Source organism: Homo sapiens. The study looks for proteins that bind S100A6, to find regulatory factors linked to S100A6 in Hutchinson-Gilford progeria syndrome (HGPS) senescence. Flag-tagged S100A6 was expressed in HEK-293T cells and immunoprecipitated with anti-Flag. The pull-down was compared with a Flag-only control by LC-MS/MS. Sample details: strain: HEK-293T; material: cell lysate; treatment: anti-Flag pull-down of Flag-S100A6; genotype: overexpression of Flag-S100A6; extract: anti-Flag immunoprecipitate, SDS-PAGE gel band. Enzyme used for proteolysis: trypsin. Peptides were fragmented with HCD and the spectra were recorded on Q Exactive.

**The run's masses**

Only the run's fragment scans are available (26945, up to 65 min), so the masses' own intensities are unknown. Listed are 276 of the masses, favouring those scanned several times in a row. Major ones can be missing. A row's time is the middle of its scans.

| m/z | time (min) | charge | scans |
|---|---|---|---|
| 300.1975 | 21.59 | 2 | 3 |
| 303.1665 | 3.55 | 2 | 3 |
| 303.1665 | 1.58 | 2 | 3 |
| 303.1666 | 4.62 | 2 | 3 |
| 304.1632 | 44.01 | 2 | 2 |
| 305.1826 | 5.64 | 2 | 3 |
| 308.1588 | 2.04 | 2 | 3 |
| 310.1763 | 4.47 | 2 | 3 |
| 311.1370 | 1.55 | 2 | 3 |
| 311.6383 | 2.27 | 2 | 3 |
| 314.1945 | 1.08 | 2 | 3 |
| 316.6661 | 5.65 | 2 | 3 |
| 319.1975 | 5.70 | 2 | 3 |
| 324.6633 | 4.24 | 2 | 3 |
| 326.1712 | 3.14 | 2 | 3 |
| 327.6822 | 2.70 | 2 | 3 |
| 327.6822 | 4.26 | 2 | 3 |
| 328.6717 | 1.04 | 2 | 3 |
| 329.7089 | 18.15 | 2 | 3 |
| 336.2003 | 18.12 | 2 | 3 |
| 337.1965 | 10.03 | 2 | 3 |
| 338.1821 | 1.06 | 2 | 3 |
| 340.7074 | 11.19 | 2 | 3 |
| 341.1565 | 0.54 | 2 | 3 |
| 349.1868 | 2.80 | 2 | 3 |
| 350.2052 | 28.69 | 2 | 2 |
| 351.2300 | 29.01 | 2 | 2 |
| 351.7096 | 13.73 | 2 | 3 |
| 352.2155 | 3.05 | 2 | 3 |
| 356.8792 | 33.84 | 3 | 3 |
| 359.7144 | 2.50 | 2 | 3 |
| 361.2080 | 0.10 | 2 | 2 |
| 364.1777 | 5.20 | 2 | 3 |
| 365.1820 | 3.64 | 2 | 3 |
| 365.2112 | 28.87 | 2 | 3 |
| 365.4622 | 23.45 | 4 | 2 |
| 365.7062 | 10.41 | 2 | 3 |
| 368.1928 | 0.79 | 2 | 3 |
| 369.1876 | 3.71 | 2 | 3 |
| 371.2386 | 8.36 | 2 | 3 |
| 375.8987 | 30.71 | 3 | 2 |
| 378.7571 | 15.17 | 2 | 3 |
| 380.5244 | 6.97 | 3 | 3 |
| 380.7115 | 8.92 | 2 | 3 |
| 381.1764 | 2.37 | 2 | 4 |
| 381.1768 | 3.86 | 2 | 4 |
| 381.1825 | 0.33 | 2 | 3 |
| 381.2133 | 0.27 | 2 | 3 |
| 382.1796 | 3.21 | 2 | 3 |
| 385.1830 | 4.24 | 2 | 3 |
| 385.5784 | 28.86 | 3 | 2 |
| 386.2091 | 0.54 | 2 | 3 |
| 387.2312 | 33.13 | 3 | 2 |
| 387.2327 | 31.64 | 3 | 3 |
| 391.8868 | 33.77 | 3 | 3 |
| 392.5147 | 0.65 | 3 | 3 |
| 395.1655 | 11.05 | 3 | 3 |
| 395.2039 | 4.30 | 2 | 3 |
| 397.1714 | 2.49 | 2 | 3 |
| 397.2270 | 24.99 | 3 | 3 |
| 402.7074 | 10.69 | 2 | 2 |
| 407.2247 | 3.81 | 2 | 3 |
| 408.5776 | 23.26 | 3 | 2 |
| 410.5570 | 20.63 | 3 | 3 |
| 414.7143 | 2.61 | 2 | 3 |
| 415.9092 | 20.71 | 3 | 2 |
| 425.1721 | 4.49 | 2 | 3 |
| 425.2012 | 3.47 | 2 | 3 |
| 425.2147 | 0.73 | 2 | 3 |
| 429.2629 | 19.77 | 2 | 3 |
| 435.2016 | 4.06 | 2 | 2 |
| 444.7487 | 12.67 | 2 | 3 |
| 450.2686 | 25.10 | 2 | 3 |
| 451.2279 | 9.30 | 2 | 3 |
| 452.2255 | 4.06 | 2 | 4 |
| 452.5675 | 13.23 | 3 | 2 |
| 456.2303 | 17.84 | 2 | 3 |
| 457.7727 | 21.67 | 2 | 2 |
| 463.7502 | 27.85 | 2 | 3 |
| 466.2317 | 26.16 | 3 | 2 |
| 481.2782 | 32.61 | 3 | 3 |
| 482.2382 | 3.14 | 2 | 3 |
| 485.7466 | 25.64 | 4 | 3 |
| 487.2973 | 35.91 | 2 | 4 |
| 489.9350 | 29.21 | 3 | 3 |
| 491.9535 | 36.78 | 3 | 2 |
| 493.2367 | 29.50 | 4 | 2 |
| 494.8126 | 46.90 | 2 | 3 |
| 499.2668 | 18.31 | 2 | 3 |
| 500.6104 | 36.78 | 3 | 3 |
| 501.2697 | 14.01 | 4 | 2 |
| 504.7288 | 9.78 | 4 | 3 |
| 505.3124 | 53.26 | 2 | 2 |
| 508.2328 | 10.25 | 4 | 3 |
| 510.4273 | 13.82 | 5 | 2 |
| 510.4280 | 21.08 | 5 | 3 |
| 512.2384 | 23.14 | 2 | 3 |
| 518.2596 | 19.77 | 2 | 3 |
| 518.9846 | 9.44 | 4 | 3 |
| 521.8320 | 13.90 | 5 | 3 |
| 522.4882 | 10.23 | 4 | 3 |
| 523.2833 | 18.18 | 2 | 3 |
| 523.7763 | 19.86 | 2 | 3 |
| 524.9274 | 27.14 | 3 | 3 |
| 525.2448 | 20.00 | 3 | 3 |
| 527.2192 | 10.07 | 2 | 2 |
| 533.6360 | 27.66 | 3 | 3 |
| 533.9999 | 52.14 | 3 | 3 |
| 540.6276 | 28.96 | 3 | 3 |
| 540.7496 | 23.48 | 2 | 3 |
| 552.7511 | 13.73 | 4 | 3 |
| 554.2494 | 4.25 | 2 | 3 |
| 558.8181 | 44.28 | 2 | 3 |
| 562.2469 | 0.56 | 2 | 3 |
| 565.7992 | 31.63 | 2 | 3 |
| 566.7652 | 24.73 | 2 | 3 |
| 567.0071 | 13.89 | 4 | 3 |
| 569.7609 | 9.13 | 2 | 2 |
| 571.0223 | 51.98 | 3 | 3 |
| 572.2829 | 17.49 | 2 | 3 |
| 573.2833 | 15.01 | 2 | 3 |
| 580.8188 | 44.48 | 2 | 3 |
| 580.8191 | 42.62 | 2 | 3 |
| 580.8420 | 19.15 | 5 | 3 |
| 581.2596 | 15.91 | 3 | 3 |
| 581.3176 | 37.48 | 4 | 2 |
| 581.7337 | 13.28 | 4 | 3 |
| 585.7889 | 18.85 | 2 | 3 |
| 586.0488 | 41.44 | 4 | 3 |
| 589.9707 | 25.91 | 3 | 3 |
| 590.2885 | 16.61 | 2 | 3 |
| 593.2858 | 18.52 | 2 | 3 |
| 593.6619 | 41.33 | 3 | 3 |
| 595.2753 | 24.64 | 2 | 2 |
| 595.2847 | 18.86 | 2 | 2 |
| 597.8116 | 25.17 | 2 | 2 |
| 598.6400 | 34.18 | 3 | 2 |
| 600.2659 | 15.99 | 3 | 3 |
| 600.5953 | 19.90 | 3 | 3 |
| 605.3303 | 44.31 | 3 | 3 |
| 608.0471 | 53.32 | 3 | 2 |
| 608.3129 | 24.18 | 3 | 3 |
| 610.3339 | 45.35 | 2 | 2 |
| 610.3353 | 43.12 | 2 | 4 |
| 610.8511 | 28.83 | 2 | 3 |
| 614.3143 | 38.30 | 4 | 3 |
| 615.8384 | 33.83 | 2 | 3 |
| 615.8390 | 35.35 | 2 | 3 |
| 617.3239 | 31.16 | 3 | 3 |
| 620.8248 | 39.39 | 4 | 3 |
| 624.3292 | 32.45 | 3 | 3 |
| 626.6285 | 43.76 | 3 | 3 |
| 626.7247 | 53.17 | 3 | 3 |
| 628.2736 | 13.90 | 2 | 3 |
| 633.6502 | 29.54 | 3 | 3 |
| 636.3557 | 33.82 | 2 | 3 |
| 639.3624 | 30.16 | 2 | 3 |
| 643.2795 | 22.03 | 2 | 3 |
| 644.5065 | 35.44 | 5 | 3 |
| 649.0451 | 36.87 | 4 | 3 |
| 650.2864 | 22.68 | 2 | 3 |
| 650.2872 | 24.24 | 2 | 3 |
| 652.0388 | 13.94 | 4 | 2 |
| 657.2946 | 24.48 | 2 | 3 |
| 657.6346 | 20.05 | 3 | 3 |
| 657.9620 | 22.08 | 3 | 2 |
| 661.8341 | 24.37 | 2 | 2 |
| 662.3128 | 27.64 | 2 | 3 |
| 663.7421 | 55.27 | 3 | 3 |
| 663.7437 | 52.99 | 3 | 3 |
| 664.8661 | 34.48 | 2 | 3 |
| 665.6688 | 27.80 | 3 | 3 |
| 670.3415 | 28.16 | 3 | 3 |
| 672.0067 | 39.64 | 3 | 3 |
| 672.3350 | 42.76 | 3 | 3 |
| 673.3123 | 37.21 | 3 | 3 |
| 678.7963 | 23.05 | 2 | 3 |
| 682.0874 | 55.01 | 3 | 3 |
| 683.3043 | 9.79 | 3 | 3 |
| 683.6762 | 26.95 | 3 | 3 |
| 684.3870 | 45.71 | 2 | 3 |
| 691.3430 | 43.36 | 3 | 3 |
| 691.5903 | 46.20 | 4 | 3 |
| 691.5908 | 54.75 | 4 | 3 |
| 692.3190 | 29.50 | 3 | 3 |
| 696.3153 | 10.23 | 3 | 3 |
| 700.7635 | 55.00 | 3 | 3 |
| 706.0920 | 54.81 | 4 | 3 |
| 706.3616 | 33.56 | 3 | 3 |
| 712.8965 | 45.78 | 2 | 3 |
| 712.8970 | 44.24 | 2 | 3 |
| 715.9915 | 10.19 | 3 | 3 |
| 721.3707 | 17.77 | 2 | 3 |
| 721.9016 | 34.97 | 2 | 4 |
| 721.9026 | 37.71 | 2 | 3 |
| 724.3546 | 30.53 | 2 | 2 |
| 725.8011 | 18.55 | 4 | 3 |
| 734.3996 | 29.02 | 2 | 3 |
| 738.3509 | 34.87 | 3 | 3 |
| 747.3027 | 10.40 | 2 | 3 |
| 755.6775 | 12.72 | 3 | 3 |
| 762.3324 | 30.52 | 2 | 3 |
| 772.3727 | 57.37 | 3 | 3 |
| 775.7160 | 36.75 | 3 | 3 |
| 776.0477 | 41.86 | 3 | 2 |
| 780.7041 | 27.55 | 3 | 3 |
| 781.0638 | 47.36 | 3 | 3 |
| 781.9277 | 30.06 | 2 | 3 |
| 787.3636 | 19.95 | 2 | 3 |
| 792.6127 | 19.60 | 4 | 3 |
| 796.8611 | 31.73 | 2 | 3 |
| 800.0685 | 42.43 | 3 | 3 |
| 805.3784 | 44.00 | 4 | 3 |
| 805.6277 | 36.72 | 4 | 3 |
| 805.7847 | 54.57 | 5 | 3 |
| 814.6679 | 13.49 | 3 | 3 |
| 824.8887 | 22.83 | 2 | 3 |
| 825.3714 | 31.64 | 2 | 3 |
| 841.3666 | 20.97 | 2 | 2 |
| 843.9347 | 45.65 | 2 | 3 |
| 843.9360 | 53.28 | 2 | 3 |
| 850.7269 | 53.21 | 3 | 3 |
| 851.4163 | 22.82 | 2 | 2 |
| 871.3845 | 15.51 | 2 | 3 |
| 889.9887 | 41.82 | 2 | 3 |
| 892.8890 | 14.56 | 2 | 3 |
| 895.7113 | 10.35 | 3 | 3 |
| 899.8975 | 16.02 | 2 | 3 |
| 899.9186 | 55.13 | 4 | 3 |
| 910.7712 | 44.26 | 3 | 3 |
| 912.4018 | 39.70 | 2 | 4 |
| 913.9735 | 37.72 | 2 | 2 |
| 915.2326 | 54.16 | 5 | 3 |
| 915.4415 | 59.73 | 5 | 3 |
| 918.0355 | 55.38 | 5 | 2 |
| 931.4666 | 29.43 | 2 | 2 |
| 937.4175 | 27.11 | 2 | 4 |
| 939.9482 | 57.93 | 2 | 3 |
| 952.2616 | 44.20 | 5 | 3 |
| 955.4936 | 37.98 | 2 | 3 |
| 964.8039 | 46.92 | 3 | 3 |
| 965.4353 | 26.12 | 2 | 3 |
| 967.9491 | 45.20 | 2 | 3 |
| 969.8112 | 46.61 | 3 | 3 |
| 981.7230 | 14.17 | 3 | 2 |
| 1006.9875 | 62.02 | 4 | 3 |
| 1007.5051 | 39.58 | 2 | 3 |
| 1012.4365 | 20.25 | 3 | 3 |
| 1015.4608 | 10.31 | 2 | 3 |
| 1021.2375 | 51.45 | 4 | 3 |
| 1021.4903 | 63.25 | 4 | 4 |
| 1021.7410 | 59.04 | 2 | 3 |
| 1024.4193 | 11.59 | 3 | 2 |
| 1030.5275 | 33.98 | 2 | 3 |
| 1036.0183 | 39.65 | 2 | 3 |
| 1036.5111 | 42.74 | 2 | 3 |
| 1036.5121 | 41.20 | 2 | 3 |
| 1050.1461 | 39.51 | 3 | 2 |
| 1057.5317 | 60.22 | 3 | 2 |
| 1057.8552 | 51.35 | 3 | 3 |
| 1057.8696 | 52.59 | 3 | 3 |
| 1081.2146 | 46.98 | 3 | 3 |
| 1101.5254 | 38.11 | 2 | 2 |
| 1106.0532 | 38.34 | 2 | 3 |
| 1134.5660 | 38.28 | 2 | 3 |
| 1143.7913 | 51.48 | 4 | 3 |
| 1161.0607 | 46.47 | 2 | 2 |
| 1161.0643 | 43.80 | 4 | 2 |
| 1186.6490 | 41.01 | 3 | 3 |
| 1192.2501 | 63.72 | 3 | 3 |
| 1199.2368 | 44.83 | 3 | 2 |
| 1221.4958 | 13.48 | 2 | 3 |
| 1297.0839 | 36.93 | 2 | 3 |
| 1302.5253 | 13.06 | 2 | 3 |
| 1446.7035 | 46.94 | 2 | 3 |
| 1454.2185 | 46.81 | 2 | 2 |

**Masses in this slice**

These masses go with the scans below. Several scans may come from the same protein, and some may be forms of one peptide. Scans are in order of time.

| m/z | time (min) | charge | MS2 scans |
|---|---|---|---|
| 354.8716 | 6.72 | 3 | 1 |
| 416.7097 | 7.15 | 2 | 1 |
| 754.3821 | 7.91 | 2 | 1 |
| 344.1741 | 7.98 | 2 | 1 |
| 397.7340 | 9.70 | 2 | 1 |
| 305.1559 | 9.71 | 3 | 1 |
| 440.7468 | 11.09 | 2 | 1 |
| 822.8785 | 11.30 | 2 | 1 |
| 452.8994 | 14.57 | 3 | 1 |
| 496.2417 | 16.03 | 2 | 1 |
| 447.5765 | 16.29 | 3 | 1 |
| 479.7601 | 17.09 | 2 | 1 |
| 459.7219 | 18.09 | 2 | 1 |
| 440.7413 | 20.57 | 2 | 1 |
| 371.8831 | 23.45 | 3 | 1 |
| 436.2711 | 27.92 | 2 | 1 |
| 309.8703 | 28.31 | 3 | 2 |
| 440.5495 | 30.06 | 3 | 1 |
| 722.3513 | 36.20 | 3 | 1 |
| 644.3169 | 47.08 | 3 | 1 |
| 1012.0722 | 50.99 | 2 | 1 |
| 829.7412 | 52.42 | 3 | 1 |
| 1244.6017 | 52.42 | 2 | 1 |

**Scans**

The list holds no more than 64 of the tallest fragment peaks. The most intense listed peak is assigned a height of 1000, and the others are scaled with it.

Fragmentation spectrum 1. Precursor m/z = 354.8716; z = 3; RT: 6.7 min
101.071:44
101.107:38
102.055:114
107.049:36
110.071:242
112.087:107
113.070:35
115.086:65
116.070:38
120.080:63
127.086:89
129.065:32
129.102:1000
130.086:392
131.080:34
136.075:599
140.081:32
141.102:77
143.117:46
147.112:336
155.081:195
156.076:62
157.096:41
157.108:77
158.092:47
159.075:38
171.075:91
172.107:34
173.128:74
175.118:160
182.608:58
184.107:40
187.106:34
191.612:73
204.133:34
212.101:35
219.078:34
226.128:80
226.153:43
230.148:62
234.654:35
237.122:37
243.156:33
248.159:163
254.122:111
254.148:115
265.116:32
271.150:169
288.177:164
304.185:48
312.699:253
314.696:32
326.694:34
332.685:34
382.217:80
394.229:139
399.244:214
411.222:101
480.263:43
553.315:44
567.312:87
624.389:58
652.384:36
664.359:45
Fragment assignments: y1 +R at 175.118, b4²⁺ at 234.654, b6 +GV at 624.389, b6²⁺ at 312.699, b7²⁺ +Y at 394.229, y1-NH3 at 158.092, b2-H2O²⁺ at 113.070, b6-NH3²⁺ at 304.185, a1 at 101.107, R-NH3 immonium at 112.087, Y immonium at 136.075
Leading candidate: KNKPGVYTR
Confidence: low
Runners-up: KIGRC[Carbamidomethyl]ISTK [very low]
More than one peptide fits the precursor and some of the fragments.
Protein: Transmembrane protease serine 11B (TMPRSS11B, Q86T26), if the peptide is right

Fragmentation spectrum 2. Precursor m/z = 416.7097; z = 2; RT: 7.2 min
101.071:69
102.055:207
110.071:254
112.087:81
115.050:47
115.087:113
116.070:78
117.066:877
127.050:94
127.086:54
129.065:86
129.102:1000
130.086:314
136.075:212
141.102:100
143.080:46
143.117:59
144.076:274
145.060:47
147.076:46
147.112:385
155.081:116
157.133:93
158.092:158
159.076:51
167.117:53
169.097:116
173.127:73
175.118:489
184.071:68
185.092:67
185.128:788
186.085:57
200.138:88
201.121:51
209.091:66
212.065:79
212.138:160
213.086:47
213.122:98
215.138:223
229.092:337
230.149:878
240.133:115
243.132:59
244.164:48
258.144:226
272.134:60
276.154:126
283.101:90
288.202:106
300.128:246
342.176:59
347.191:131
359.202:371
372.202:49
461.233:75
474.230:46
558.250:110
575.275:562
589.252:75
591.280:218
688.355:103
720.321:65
Fragment assignments: y1 +K at 147.112, y2 +E at 276.154, y3 +A at 347.191, y4 +N at 461.233, y5 +N at 575.275, y6 +I at 688.355, b1 +[Carbamidomethyl]-S at 145.060, b2 +I at 258.144, y1-H2O at 129.102, y1-NH3 at 130.086, y5-NH3 at 558.250, b2-H2O at 240.133, a1 at 117.066, a2 at 230.149, internal NNA at 300.128, internal INN at 342.176, E immonium at 102.055
Leading candidate: [Carbamidomethyl]-SINNAEK
Confidence: fairly high
Protein: Small ribosomal subunit protein uS8 (RPS15A, P62244)

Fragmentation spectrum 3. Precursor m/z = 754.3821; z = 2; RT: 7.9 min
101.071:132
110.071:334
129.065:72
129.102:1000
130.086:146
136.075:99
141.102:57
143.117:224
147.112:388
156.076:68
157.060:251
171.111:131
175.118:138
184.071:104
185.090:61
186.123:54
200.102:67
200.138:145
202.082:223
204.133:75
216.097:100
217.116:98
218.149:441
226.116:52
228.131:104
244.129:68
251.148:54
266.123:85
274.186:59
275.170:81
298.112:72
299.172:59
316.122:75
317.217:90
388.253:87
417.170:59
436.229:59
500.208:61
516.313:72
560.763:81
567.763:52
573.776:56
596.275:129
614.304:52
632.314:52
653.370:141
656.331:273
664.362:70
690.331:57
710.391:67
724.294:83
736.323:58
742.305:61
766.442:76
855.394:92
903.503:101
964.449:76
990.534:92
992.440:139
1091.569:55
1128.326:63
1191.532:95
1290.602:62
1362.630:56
Fragment assignments: y1 +K at 147.112, y2 +A at 218.149, y3 +V at 317.217, y4 +A at 388.253, y5 +Q at 516.313, y6 +H at 653.370, y7 +L at 766.442, y8 +H at 903.503, y9 +S at 990.534, y10 +T at 1091.569, b2 +[Carbamidomethyl]-GS at 202.082, b3 +N at 316.122, b4 +T at 417.170, b7 +TSH at 742.305, b8 +L at 855.394, b9 +H at 992.440, b10²⁺ +Q at 560.763, b11 +A at 1191.532, b11²⁺ at 596.275, b12 +V at 1290.602, y1-H2O at 129.102, y1-NH3 at 130.086, y2-H2O at 200.138, b2-H2O at 184.071, b3-H2O at 298.112, b5-H2O at 500.208, b7-H2O at 724.294, a9 at 964.449, internal AV-CO at 143.117, internal AV at 171.111, internal QA at 200.102, internal NT at 216.097, internal HL at 251.148, internal HQ at 266.123, internal QAV at 299.172, internal HQAV at 436.229, Q immonium at 101.071, H immonium at 110.071
Leading candidate: [Carbamidomethyl]-GSNTTSHLHQAVAK
Confidence: medium
Protein: Cytochrome b-c1 complex subunit 2, mitochondrial (UQCRC2, P22695), if the peptide is right

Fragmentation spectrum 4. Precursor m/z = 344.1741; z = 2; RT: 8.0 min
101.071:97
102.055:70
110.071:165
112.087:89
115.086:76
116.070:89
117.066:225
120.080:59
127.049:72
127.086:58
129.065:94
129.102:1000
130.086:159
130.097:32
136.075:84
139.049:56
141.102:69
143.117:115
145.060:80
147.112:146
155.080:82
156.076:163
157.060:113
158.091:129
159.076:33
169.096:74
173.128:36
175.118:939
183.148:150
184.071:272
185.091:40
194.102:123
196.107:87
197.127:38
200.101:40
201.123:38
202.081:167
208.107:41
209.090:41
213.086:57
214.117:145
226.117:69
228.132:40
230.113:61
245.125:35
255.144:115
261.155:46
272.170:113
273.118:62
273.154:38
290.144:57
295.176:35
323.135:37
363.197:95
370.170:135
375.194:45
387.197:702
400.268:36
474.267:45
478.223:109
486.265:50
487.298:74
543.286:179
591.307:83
Fragment assignments: y1 +R at 175.118, y2 +D at 290.144, y3 +P at 387.197, y4 +V at 486.265, y5 +G at 543.286, b2 +GS at 145.060, b3 +G at 202.081, y1-NH3 at 158.091, y2-NH3 at 273.118, y3-NH3 at 370.170, b2-H2O at 127.049, b3-H2O at 184.071, a2 at 117.066, R-NH3 immonium at 112.087
Leading candidate: GSGVPDR
Confidence: fairly high
Protein: Immunoglobulin lambda variable 4-60 (IGLV4-60, A0A075B6I1)

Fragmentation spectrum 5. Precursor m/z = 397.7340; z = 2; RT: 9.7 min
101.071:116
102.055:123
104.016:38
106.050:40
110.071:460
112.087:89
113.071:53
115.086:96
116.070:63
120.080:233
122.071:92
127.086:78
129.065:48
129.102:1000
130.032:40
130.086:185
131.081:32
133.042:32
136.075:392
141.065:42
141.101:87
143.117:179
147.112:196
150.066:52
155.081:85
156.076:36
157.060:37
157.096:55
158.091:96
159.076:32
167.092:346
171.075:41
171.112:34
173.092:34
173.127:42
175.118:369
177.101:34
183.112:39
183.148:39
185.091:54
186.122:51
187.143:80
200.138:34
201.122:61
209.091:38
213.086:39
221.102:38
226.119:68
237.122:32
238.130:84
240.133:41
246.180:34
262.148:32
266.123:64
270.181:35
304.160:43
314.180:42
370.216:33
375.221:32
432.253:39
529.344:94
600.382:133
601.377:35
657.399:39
Fragment assignments: -
Leading candidate: unidentified

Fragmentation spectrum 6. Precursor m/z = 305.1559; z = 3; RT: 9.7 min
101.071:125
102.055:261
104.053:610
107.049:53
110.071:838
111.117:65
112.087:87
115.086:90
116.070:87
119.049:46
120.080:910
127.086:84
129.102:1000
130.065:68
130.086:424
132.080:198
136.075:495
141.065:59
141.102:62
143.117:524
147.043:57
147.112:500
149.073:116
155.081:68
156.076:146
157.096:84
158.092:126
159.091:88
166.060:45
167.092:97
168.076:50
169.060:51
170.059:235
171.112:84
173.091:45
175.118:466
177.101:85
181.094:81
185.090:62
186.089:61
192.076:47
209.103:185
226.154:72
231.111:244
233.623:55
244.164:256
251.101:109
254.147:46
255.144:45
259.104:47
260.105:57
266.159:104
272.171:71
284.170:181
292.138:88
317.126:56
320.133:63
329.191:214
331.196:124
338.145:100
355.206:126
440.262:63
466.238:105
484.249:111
Fragment assignments: y1 +K at 147.112, y2 +H at 284.170, y3 +A at 355.206, y4 +E at 484.249, b2 +MQ at 260.105, b3 +G at 317.126, y1-H2O at 129.102, y1-NH3 at 130.086, y2-H2O at 266.159, y4-H2O at 466.238, y4-H2O²⁺ at 233.623, internal EAH-H2O at 320.133, internal EAH at 338.145, Q immonium at 101.071, E immonium at 102.055, M immonium at 104.053, H immonium at 110.071
Leading candidate: MQGLEAHK
Confidence: high
Protein: Tricarboxylate transport protein, mitochondrial (SLC25A1, P53007)

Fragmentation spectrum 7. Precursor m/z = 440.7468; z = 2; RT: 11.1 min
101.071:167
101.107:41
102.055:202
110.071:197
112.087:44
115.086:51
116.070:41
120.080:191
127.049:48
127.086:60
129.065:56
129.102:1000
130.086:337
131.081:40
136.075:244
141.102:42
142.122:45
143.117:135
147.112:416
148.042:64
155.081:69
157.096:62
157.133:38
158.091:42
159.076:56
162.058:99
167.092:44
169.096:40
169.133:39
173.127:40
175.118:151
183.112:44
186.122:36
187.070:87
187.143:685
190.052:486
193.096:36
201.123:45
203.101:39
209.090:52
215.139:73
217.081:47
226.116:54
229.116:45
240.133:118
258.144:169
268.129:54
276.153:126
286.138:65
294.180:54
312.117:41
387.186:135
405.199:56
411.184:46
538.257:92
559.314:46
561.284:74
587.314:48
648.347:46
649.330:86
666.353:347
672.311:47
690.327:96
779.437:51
Fragment assignments: y1 +K at 147.112, y2 +E at 276.153, y1-H2O at 129.102, y1-NH3 at 130.086, y2-H2O at 258.144, y5-H2O at 587.314, a1 at 101.107, E immonium at 102.055, F immonium at 120.080
Leading candidate: KFNKSEK
Confidence: low
Protein: Acid-sensing ion channel 2 (ASIC2, Q16515), if the peptide is right

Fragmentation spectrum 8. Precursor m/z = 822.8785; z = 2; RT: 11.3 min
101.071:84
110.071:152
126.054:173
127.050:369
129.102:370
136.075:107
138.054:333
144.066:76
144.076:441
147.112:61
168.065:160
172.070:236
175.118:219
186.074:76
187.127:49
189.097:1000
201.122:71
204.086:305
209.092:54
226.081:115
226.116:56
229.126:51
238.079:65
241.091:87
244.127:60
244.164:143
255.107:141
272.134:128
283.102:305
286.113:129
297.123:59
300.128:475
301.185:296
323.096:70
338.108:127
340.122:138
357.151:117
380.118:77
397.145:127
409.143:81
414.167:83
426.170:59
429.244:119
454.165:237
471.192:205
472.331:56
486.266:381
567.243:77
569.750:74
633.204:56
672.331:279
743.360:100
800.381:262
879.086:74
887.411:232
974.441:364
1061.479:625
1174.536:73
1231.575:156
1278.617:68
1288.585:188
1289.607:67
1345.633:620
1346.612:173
Fragment assignments: -
Leading candidate: unassigned

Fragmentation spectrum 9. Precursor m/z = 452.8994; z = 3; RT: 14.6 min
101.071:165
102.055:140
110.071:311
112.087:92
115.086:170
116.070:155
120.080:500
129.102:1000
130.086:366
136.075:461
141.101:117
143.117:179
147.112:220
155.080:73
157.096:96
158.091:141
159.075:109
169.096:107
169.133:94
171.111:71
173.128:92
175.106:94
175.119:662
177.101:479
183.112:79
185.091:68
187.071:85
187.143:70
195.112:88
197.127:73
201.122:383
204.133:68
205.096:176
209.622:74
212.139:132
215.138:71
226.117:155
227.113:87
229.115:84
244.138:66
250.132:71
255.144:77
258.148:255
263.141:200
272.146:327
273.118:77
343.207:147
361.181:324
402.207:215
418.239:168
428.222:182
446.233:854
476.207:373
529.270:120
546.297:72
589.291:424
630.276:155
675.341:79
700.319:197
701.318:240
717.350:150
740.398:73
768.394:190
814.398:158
Fragment assignments: y1 +R at 175.119, y4 +SPS at 446.233, y5²⁺ +P at 272.146, b6 at 701.318, b7 +I at 814.398, y1-NH3 at 158.091, y2-H2O at 244.138, y4-H2O at 428.222, y5-H2O²⁺ at 263.141, a1 at 101.071, R-NH3 immonium at 112.087
Leading candidate: QDATVWIPSPSR
Confidence: fairly high
Protein: Pleckstrin homology domain-containing family A member 6 (PLEKHA6, Q9Y2H5)

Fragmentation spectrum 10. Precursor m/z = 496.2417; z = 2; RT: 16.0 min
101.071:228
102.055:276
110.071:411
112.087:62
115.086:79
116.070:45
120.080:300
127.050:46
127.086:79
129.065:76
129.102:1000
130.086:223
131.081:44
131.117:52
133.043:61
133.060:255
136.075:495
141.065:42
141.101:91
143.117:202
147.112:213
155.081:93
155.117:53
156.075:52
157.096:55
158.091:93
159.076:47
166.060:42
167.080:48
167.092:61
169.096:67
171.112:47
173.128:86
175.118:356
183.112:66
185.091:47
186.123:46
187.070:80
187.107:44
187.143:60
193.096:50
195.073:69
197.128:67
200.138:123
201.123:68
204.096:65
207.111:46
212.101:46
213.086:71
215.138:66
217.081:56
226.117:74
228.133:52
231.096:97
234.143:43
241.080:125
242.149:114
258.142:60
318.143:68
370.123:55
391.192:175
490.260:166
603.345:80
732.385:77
Fragment assignments: y1 +R at 175.118, y3 +SE at 391.192, y4 +V at 490.260, y5 +L at 603.345, y6 +E at 732.385, y1-NH3 at 158.091, b2-H2O at 241.080, b3-H2O at 370.123, a1 at 102.055, a2 at 231.096, R-NH3 immonium at 112.087
Leading candidate: EEELVSER as its M+1 isotope
Confidence: high
Protein: ATP-binding cassette sub-family D member 1 (ABCD1, P33897)

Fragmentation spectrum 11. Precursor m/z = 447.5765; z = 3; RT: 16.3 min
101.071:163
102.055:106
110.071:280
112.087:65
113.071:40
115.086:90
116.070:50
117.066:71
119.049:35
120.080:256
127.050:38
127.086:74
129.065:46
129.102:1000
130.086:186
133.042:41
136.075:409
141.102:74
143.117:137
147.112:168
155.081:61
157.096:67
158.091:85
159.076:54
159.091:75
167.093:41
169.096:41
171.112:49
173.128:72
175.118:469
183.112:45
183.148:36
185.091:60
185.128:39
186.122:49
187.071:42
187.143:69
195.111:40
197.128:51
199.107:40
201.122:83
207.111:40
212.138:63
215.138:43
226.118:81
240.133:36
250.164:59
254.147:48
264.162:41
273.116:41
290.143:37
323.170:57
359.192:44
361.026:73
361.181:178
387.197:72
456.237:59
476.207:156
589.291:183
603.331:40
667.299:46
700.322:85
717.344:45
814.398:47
Fragment assignments: -
Leading candidate: no peptide assigned

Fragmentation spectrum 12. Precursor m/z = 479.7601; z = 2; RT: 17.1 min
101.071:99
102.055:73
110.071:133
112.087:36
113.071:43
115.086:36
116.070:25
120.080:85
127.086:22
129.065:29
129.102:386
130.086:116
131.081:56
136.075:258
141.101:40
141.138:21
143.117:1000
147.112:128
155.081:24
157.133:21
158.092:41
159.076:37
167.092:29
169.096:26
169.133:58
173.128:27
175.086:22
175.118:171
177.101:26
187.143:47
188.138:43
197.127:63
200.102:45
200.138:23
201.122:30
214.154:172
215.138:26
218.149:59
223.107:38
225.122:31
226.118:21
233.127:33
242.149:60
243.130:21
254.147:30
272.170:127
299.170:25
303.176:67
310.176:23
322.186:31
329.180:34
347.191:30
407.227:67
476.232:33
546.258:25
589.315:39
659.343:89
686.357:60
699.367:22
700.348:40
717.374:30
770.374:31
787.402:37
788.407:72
Fragment assignments: y1 +K at 147.112, y2 +A at 218.149, y3 +E at 347.191, y4 +E at 476.232, y5 +L at 589.315, y6 +Q at 717.374, y7 +A at 788.407, b2 +[Carbamidomethyl]-LA at 242.149, y1-H2O at 129.102, y1-NH3 at 130.086, y2-H2O at 200.138, y2-NH3 at 201.122, y3-H2O at 329.180, y6-H2O at 699.367, y6-NH3 at 700.348, a1 at 143.117, a2 at 214.154, Q immonium at 101.071, E immonium at 102.055
Leading candidate: [Carbamidomethyl]-LAQLEEAK
Confidence: fairly high
Protein: ATP synthase peripheral stalk subunit b, mitochondrial (ATP5PB, P24539)

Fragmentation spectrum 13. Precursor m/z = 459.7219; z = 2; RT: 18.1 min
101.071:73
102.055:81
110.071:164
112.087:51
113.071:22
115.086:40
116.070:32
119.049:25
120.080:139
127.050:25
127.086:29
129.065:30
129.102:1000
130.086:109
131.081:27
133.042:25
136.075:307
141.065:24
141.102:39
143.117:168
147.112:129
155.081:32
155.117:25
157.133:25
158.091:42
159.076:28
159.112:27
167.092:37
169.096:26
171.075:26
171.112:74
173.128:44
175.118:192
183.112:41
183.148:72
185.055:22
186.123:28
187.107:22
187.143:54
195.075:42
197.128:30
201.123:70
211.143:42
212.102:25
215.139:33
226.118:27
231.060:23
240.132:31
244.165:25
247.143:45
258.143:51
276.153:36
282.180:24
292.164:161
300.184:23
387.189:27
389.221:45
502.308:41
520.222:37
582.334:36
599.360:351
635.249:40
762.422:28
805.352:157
Fragment assignments: y1 +K at 147.112, y2 +E at 276.153, y4 +DE at 520.222, y5 +D at 635.249, y7 +GL at 805.352, b2 +IG at 171.112, y1-H2O at 129.102, y1-NH3 at 130.086, y2-H2O at 258.143, y3-H2O at 387.189, a2 at 143.117, E immonium at 102.055
Leading candidate: IGLDDEEK
Confidence: high
Protein: Unconventional myosin-VI (MYO6, Q9UM54)

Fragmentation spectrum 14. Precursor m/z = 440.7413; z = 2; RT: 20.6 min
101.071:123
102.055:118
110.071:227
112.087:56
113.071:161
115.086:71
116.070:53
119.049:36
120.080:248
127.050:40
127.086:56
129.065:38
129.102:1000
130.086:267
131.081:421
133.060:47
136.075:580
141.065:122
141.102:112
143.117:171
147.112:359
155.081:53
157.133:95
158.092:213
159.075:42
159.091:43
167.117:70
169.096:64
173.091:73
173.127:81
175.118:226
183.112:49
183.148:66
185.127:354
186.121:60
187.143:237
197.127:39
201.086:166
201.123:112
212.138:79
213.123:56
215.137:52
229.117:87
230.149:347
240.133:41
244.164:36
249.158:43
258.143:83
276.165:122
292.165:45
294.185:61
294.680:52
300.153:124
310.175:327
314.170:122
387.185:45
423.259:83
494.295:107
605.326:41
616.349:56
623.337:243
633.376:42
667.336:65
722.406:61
Fragment assignments: y1 +K at 147.112, y2 +Y at 310.175, y3 +L at 423.259, y4 +A at 494.295, y5 +E at 623.337, y6 +V at 722.406, b1 +[Carbamidomethyl]-T at 159.075, b2 +V at 258.143, b3 +E at 387.185, y1-H2O at 129.102, y1-NH3 at 130.086, y2-H2O at 292.165, y5-H2O at 605.326, b2-H2O at 240.133, a1 at 131.081, a2 at 230.149, internal VEA at 300.153, internal EAL at 314.170, E immonium at 102.055, Y immonium at 136.075
Leading candidate: [Carbamidomethyl]-TVEALYK
Confidence: fairly high
Protein: Solute carrier family 25 member 3 (SLC25A3, Q00325)

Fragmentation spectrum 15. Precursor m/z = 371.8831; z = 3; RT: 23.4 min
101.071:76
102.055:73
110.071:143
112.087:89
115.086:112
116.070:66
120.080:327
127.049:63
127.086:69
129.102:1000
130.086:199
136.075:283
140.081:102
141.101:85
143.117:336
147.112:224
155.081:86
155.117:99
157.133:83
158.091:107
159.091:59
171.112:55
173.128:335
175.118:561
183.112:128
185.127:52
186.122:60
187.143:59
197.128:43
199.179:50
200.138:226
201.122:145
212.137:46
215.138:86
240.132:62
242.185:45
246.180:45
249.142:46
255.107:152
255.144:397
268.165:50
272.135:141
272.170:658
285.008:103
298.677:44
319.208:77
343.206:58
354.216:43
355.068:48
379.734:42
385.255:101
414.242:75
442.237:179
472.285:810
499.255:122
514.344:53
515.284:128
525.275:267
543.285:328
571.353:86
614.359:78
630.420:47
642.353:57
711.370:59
Fragment assignments: y1 +R at 175.118, y3 +PI at 385.255, y4 +S at 472.285, y5 +V at 571.353, y7²⁺ +QQ at 414.242, b5 at 543.285, b6 +V at 642.353, y1-NH3 at 158.091, b5-H2O at 525.275, b7-H2O at 711.370, a6 at 614.359, internal GKQQ at 442.237, Q immonium at 101.071, R-NH3 immonium at 112.087
Leading candidate: TGKQQVSPIR
Confidence: fairly high
Protein: ATP-binding cassette sub-family F member 2 (ABCF2, Q9UG63)

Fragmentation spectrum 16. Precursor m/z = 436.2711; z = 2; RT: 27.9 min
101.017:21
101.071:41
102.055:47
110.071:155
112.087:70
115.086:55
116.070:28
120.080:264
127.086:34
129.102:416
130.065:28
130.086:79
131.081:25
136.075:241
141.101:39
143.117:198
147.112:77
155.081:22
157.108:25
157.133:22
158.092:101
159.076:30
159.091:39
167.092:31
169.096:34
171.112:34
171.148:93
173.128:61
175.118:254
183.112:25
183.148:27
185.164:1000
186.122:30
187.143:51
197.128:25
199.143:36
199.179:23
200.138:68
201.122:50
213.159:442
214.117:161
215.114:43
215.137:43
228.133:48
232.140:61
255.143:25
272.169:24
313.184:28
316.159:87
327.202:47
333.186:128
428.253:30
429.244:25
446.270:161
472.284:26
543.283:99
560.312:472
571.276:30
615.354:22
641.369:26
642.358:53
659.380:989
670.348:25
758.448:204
Fragment assignments: y1 +R at 175.118, y2 +G at 232.140, y3 +T at 333.186, y4 +L at 446.270, y5 +N at 560.312, y6 +V at 659.380, y7 +V at 758.448, b2 +IV at 213.159, y1-H2O at 157.108, y1-NH3 at 158.092, y2-NH3 at 215.114, y3-NH3 at 316.159, y4-NH3 at 429.244, y5-NH3 at 543.283, y6-H2O at 641.369, y6-NH3 at 642.358, a2 at 185.164, internal TG-CO at 131.081, internal TG at 159.076, internal VV-CO at 171.148, internal VN-CO at 186.122, internal LT-CO at 187.143, internal LT-H2O at 197.128, internal VV at 199.143, internal NL-CO at 200.138, internal VN at 214.117, internal LT at 215.137, internal NL at 228.133, internal VVN at 313.184, internal VNL at 327.202, R-NH3 immonium at 112.087
Leading candidate: IVVNLTGR
Confidence: high
Protein: Small ribosomal subunit protein uS8 (RPS15A, P62244)

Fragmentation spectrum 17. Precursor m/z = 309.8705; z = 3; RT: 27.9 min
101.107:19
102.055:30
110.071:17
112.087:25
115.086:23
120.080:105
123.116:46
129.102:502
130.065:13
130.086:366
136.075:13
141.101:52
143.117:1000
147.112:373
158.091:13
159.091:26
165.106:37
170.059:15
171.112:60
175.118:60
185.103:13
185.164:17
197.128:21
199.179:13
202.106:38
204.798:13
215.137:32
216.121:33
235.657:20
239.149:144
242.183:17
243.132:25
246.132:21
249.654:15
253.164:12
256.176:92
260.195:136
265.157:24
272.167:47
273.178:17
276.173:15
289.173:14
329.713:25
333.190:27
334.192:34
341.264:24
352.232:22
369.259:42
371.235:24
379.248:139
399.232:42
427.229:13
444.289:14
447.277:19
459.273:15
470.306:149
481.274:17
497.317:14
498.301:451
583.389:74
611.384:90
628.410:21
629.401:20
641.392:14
Fragment assignments: y1 +K at 147.112, y2 +L at 260.195, b3 +RIV at 369.259, b4 +E at 498.301, b4²⁺ at 249.654, y1-H2O at 129.102, y1-NH3 at 130.086, y2-H2O at 242.183, b2-NH3 at 253.164, b3-NH3 at 352.232, b4-NH3 at 481.274, a3 at 341.264, a4 at 470.306, K immonium at 101.107, E immonium at 102.055, R-NH3 immonium at 112.087
Leading candidate: RIVEGILK
Confidence: high
Protein: Elongin-B (ELOB, Q15370)

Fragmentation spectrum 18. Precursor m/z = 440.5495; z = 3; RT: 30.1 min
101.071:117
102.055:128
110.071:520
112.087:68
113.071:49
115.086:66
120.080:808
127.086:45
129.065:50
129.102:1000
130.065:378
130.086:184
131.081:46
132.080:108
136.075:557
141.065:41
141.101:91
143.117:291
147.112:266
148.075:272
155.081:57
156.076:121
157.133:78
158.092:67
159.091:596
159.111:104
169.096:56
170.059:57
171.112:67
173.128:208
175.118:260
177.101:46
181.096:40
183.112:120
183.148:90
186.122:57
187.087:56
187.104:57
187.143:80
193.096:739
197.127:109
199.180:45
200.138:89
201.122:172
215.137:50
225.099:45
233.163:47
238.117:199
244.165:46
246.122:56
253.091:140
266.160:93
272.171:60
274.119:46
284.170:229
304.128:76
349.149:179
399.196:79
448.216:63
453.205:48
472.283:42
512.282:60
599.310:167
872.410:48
Fragment assignments: y1 +K at 147.112, y2 +H at 284.170, y3 +D at 399.196, y4 +L at 512.282, y5 +S at 599.310, b2 +[Carbamidomethyl]-YQ at 349.149, b3 +V at 448.216, y1-H2O at 129.102, y1-NH3 at 130.086, y2-H2O at 266.160, a1 at 193.096, internal SLDH at 453.205, Q immonium at 101.071, H immonium at 110.071, Y immonium at 136.075, W immonium at 159.091
Leading candidate: [Carbamidomethyl]-YQVSWSLDHK
Confidence: medium
Protein: Translocon-associated protein subunit delta (SSR4, P51571), if the peptide is right

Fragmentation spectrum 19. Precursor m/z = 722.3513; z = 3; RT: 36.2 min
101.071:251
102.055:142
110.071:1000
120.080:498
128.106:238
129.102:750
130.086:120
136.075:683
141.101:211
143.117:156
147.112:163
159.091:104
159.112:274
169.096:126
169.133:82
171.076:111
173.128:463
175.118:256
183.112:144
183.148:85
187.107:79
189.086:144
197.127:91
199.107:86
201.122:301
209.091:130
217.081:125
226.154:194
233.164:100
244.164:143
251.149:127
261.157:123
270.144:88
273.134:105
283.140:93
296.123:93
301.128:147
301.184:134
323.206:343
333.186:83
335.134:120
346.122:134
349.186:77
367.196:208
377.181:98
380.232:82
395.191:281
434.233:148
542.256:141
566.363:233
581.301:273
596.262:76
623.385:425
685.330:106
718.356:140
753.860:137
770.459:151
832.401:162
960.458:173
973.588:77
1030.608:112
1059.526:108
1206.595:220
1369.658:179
Fragment assignments: y1 +R at 175.118, y3 +SA at 333.186, y4 +T at 434.233, y5 +F at 581.301, y6 +H at 718.356, y7 +N at 832.401, y8 +Q at 960.458, y9 +V at 1059.526, y10 +F at 1206.595, y11 +Y at 1369.658, y11²⁺ at 685.330, y12²⁺ +H at 753.860, b2 +VT at 201.122, b2-H2O at 183.112, b3-H2O at 270.144, a2 at 173.128, internal TS-H2O at 171.076, internal TS at 189.086, internal SE at 217.081, internal LH at 251.149, internal HY-CO at 273.134, internal HY at 301.128, internal SEE at 346.122, Q immonium at 101.071, E immonium at 102.055, H immonium at 110.071, F immonium at 120.080, Y immonium at 136.075
Leading candidate: VTSEELHYFVQNHFTSAR
Confidence: high
Protein: Cytochrome b-c1 complex subunit 2, mitochondrial (UQCRC2, P22695)

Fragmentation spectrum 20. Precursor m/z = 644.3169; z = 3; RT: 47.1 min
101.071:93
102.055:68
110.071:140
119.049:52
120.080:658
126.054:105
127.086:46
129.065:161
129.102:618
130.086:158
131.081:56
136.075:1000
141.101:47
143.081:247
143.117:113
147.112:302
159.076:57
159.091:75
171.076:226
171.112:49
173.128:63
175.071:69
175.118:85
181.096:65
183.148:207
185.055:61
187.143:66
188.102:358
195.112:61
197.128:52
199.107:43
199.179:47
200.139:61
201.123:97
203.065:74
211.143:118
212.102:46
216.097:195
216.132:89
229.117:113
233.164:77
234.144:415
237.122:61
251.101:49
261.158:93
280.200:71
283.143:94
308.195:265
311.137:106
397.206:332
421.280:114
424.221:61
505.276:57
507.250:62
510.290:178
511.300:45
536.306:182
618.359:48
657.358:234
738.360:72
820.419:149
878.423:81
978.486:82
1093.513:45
Fragment assignments: y1 +K at 147.112, y2 +S at 234.144, y3 +Y at 397.206, y3²⁺ at 199.107, y4 +L at 510.290, y5 +F at 657.358, y6 +Y at 820.419, y8 +GT at 978.486, y9 +D at 1093.513, b2 +NT at 216.097, y1-H2O at 129.102, y1-NH3 at 130.086, y2-H2O at 216.132, b5-H2O at 505.276, b6-H2O at 618.359, a2 at 188.102, internal GT-CO at 131.081, internal GT at 159.076, internal DS-CO at 175.071, internal PI-CO at 183.148, internal DS-H2O at 185.055, internal PP at 195.112, internal LD-CO at 201.123, internal DS at 203.065, internal PI at 211.143, internal LD at 229.117, internal FL-CO at 233.164, internal YS at 251.101, internal FL at 261.158, internal YF-CO at 283.143, internal PPI at 308.195, internal YF at 311.137, internal PPIL at 421.280, internal YFL at 424.221, internal PPILD at 536.306, F immonium at 120.080, Y immonium at 136.075
Leading candidate: NTPPILDSDGTYFLYSK
Confidence: high

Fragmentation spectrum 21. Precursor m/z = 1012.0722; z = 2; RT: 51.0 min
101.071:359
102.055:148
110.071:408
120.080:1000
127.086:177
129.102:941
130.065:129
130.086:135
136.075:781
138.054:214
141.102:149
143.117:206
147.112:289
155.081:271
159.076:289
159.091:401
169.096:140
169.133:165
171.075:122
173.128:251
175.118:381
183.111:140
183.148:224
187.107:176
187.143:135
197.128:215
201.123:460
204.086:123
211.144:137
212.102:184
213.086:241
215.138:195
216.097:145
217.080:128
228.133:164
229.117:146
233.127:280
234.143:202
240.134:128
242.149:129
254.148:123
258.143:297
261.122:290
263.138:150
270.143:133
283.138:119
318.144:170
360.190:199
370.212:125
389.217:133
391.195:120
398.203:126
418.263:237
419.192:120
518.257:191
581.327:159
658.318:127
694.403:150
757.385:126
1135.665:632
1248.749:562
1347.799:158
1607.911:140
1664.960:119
Fragment assignments: y1 +K at 147.112, y2 +S at 234.143, y4 +AL at 418.263, y5 +Y at 581.327, y6 +L at 694.403, y11 at 1135.665, y12 +L at 1248.749, y16 at 1664.960, b2 +TG at 159.076, b3 +V at 258.143, y1-H2O at 129.102, y1-NH3 at 130.086, b3-H2O at 240.134, b5-H2O at 398.203, b7-H2O at 658.318, b8-H2O at 757.385, internal GTG at 216.097, internal GPY at 318.144, internal PYV at 360.190, internal TGPY at 419.192, Y immonium at 136.075
Leading candidate: TGVTGPYVLGTGLILYALSK
Confidence: high
Protein: ATP synthase peripheral stalk subunit b, mitochondrial (ATP5PB, P24539)

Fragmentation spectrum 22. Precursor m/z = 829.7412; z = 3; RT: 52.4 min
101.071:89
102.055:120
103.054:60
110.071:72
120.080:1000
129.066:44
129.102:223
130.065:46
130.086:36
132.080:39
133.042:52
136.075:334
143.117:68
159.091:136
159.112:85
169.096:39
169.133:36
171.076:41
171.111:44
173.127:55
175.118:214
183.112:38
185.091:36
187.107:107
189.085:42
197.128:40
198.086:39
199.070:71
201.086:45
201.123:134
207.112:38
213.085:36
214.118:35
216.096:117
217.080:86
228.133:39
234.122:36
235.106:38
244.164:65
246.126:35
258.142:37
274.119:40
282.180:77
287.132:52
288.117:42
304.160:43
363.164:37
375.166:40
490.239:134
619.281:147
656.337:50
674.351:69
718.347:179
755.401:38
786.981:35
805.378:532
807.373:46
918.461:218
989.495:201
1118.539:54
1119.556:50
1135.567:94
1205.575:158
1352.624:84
Fragment assignments: y1 +R at 175.118, y2 +E at 304.160, y3 +W at 490.239, y4 +E at 619.281, y5 +V at 718.347, y6 +S at 805.378, y7 +I at 918.461, y8 +A at 989.495, y9 +E at 1118.539, y10 +S at 1205.575, y11 +F at 1352.624, y13²⁺ +NF at 807.373, b2 +VS at 187.107, b6 at 674.351, b10 at 1135.567, y2-NH3 at 287.132, b2-H2O at 169.096, b3-H2O at 282.180, b6-H2O at 656.337, b7-H2O at 755.401, a2 at 159.112, internal SL-CO at 173.127, internal SL-H2O at 183.112, internal SE-CO at 189.085, internal TN-H2O at 198.086, internal SE-H2O at 199.070, internal EA at 201.086, internal SL at 201.123, internal FS-CO at 207.112, internal TN at 216.096, internal SE at 217.080, internal FS at 235.106, internal C[Carbamidomethyl]L-CO at 246.126, internal C[Carbamidomethyl]L at 274.119, internal SEA at 288.117, internal TNF at 363.164, internal LTC[Carbamidomethyl] at 375.166, E immonium at 102.055, F immonium at 120.080, C(cam) immonium at 133.042, W immonium at 159.091
Leading candidate: VSLTC[Carbamidomethyl]LVTNFFSEAISVEWER
Confidence: high

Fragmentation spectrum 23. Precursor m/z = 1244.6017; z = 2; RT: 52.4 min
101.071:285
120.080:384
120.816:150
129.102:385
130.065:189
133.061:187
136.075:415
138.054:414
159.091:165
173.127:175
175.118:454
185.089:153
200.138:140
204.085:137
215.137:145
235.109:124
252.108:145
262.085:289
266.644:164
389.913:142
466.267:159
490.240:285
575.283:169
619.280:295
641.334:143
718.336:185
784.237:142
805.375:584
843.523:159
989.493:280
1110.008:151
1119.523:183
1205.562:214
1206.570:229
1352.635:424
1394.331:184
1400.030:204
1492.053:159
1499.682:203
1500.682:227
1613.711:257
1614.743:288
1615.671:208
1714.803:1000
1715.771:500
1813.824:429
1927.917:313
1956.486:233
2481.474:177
Compared with scan 22, the neutral mass is about 0.99 Da heavier. The peaks in common include that scan's y1, y3, y4, y5, y6, y10 and y11.
Fragment assignments: y1 +R at 175.118, y3 +WE at 490.240, y4 +E at 619.280, y5 +V at 718.336, y6 +S at 805.375, y10 at 1205.562, y11 +F at 1352.635, y13 +N[Deamidated]F at 1614.743, y14 +T at 1715.771, y16 +LV at 1927.917, b9 at 989.493, b13 at 1499.682, b10-NH3 at 1119.523, F immonium at 120.080, W immonium at 159.091, y10 iso1 at 1206.570, b13 iso1 at 1500.682
Leading candidate: VSLTC[Carbamidomethyl]LVTN[Deamidated]FFSEAISVEWER
Confidence: medium

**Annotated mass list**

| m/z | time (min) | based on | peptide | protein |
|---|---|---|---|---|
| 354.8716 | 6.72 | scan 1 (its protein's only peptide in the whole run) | KNKPGVYTR (only a guess) | TMPRSS11B, if the peptide is right (rests on one peptide) |
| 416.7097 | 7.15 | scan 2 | [Carbamidomethyl]-SINNAEK | RPS15A |
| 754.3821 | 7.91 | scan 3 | [Carbamidomethyl]-GSNTTSHLHQAVAK (uncertain) | UQCRC2, if the peptide is right |
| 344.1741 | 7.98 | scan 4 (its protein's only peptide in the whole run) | GSGVPDR | IGLV4-60 (rests on one peptide) |
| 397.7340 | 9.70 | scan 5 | no label | - |
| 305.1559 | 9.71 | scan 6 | MQGLEAHK | SLC25A1 |
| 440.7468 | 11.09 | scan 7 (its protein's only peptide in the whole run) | KFNKSEK (only a guess) | ASIC2, if the peptide is right (rests on one peptide) |
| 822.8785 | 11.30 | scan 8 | no label | - |
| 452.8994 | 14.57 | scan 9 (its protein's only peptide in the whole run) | QDATVWIPSPSR | PLEKHA6 (rests on one peptide) |
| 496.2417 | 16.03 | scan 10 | EEELVSER as its M+1 isotope | ABCD1 |
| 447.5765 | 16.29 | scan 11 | no label | - |
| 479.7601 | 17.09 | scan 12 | [Carbamidomethyl]-LAQLEEAK | ATP5PB |
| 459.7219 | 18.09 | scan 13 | IGLDDEEK | MYO6 |
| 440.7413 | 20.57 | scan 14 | [Carbamidomethyl]-TVEALYK | SLC25A3 |
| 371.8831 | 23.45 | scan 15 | TGKQQVSPIR | ABCF2 |
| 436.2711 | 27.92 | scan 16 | IVVNLTGR | RPS15A |
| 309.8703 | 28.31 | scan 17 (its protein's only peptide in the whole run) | RIVEGILK | ELOB (rests on one peptide) |
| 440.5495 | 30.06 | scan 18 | [Carbamidomethyl]-YQVSWSLDHK (uncertain) | SSR4, if the peptide is right |
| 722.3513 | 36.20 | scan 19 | VTSEELHYFVQNHFTSAR | UQCRC2 |
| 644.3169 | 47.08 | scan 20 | NTPPILDSDGTYFLYSK | - |
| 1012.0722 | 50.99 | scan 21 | TGVTGPYVLGTGLILYALSK | ATP5PB |
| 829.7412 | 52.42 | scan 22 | VSLTC[Carbamidomethyl]LVTNFFSEAISVEWER | - |
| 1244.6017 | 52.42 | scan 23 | VSLTC[Carbamidomethyl]LVTN[Deamidated]FFSEAISVEWER (uncertain) | - |

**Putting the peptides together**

- Scans 2 and 16: 2 peptides of Small ribosomal subunit protein uS8 (RPS15A, P62244). These scans cover residues 13-19 and 61-68 of its 130 residues.
- Scans 12 and 21: 2 peptides of ATP synthase peripheral stalk subunit b, mitochondrial (ATP5PB, P24539). These scans cover residues 71-90 and 132-139 of its 256 residues.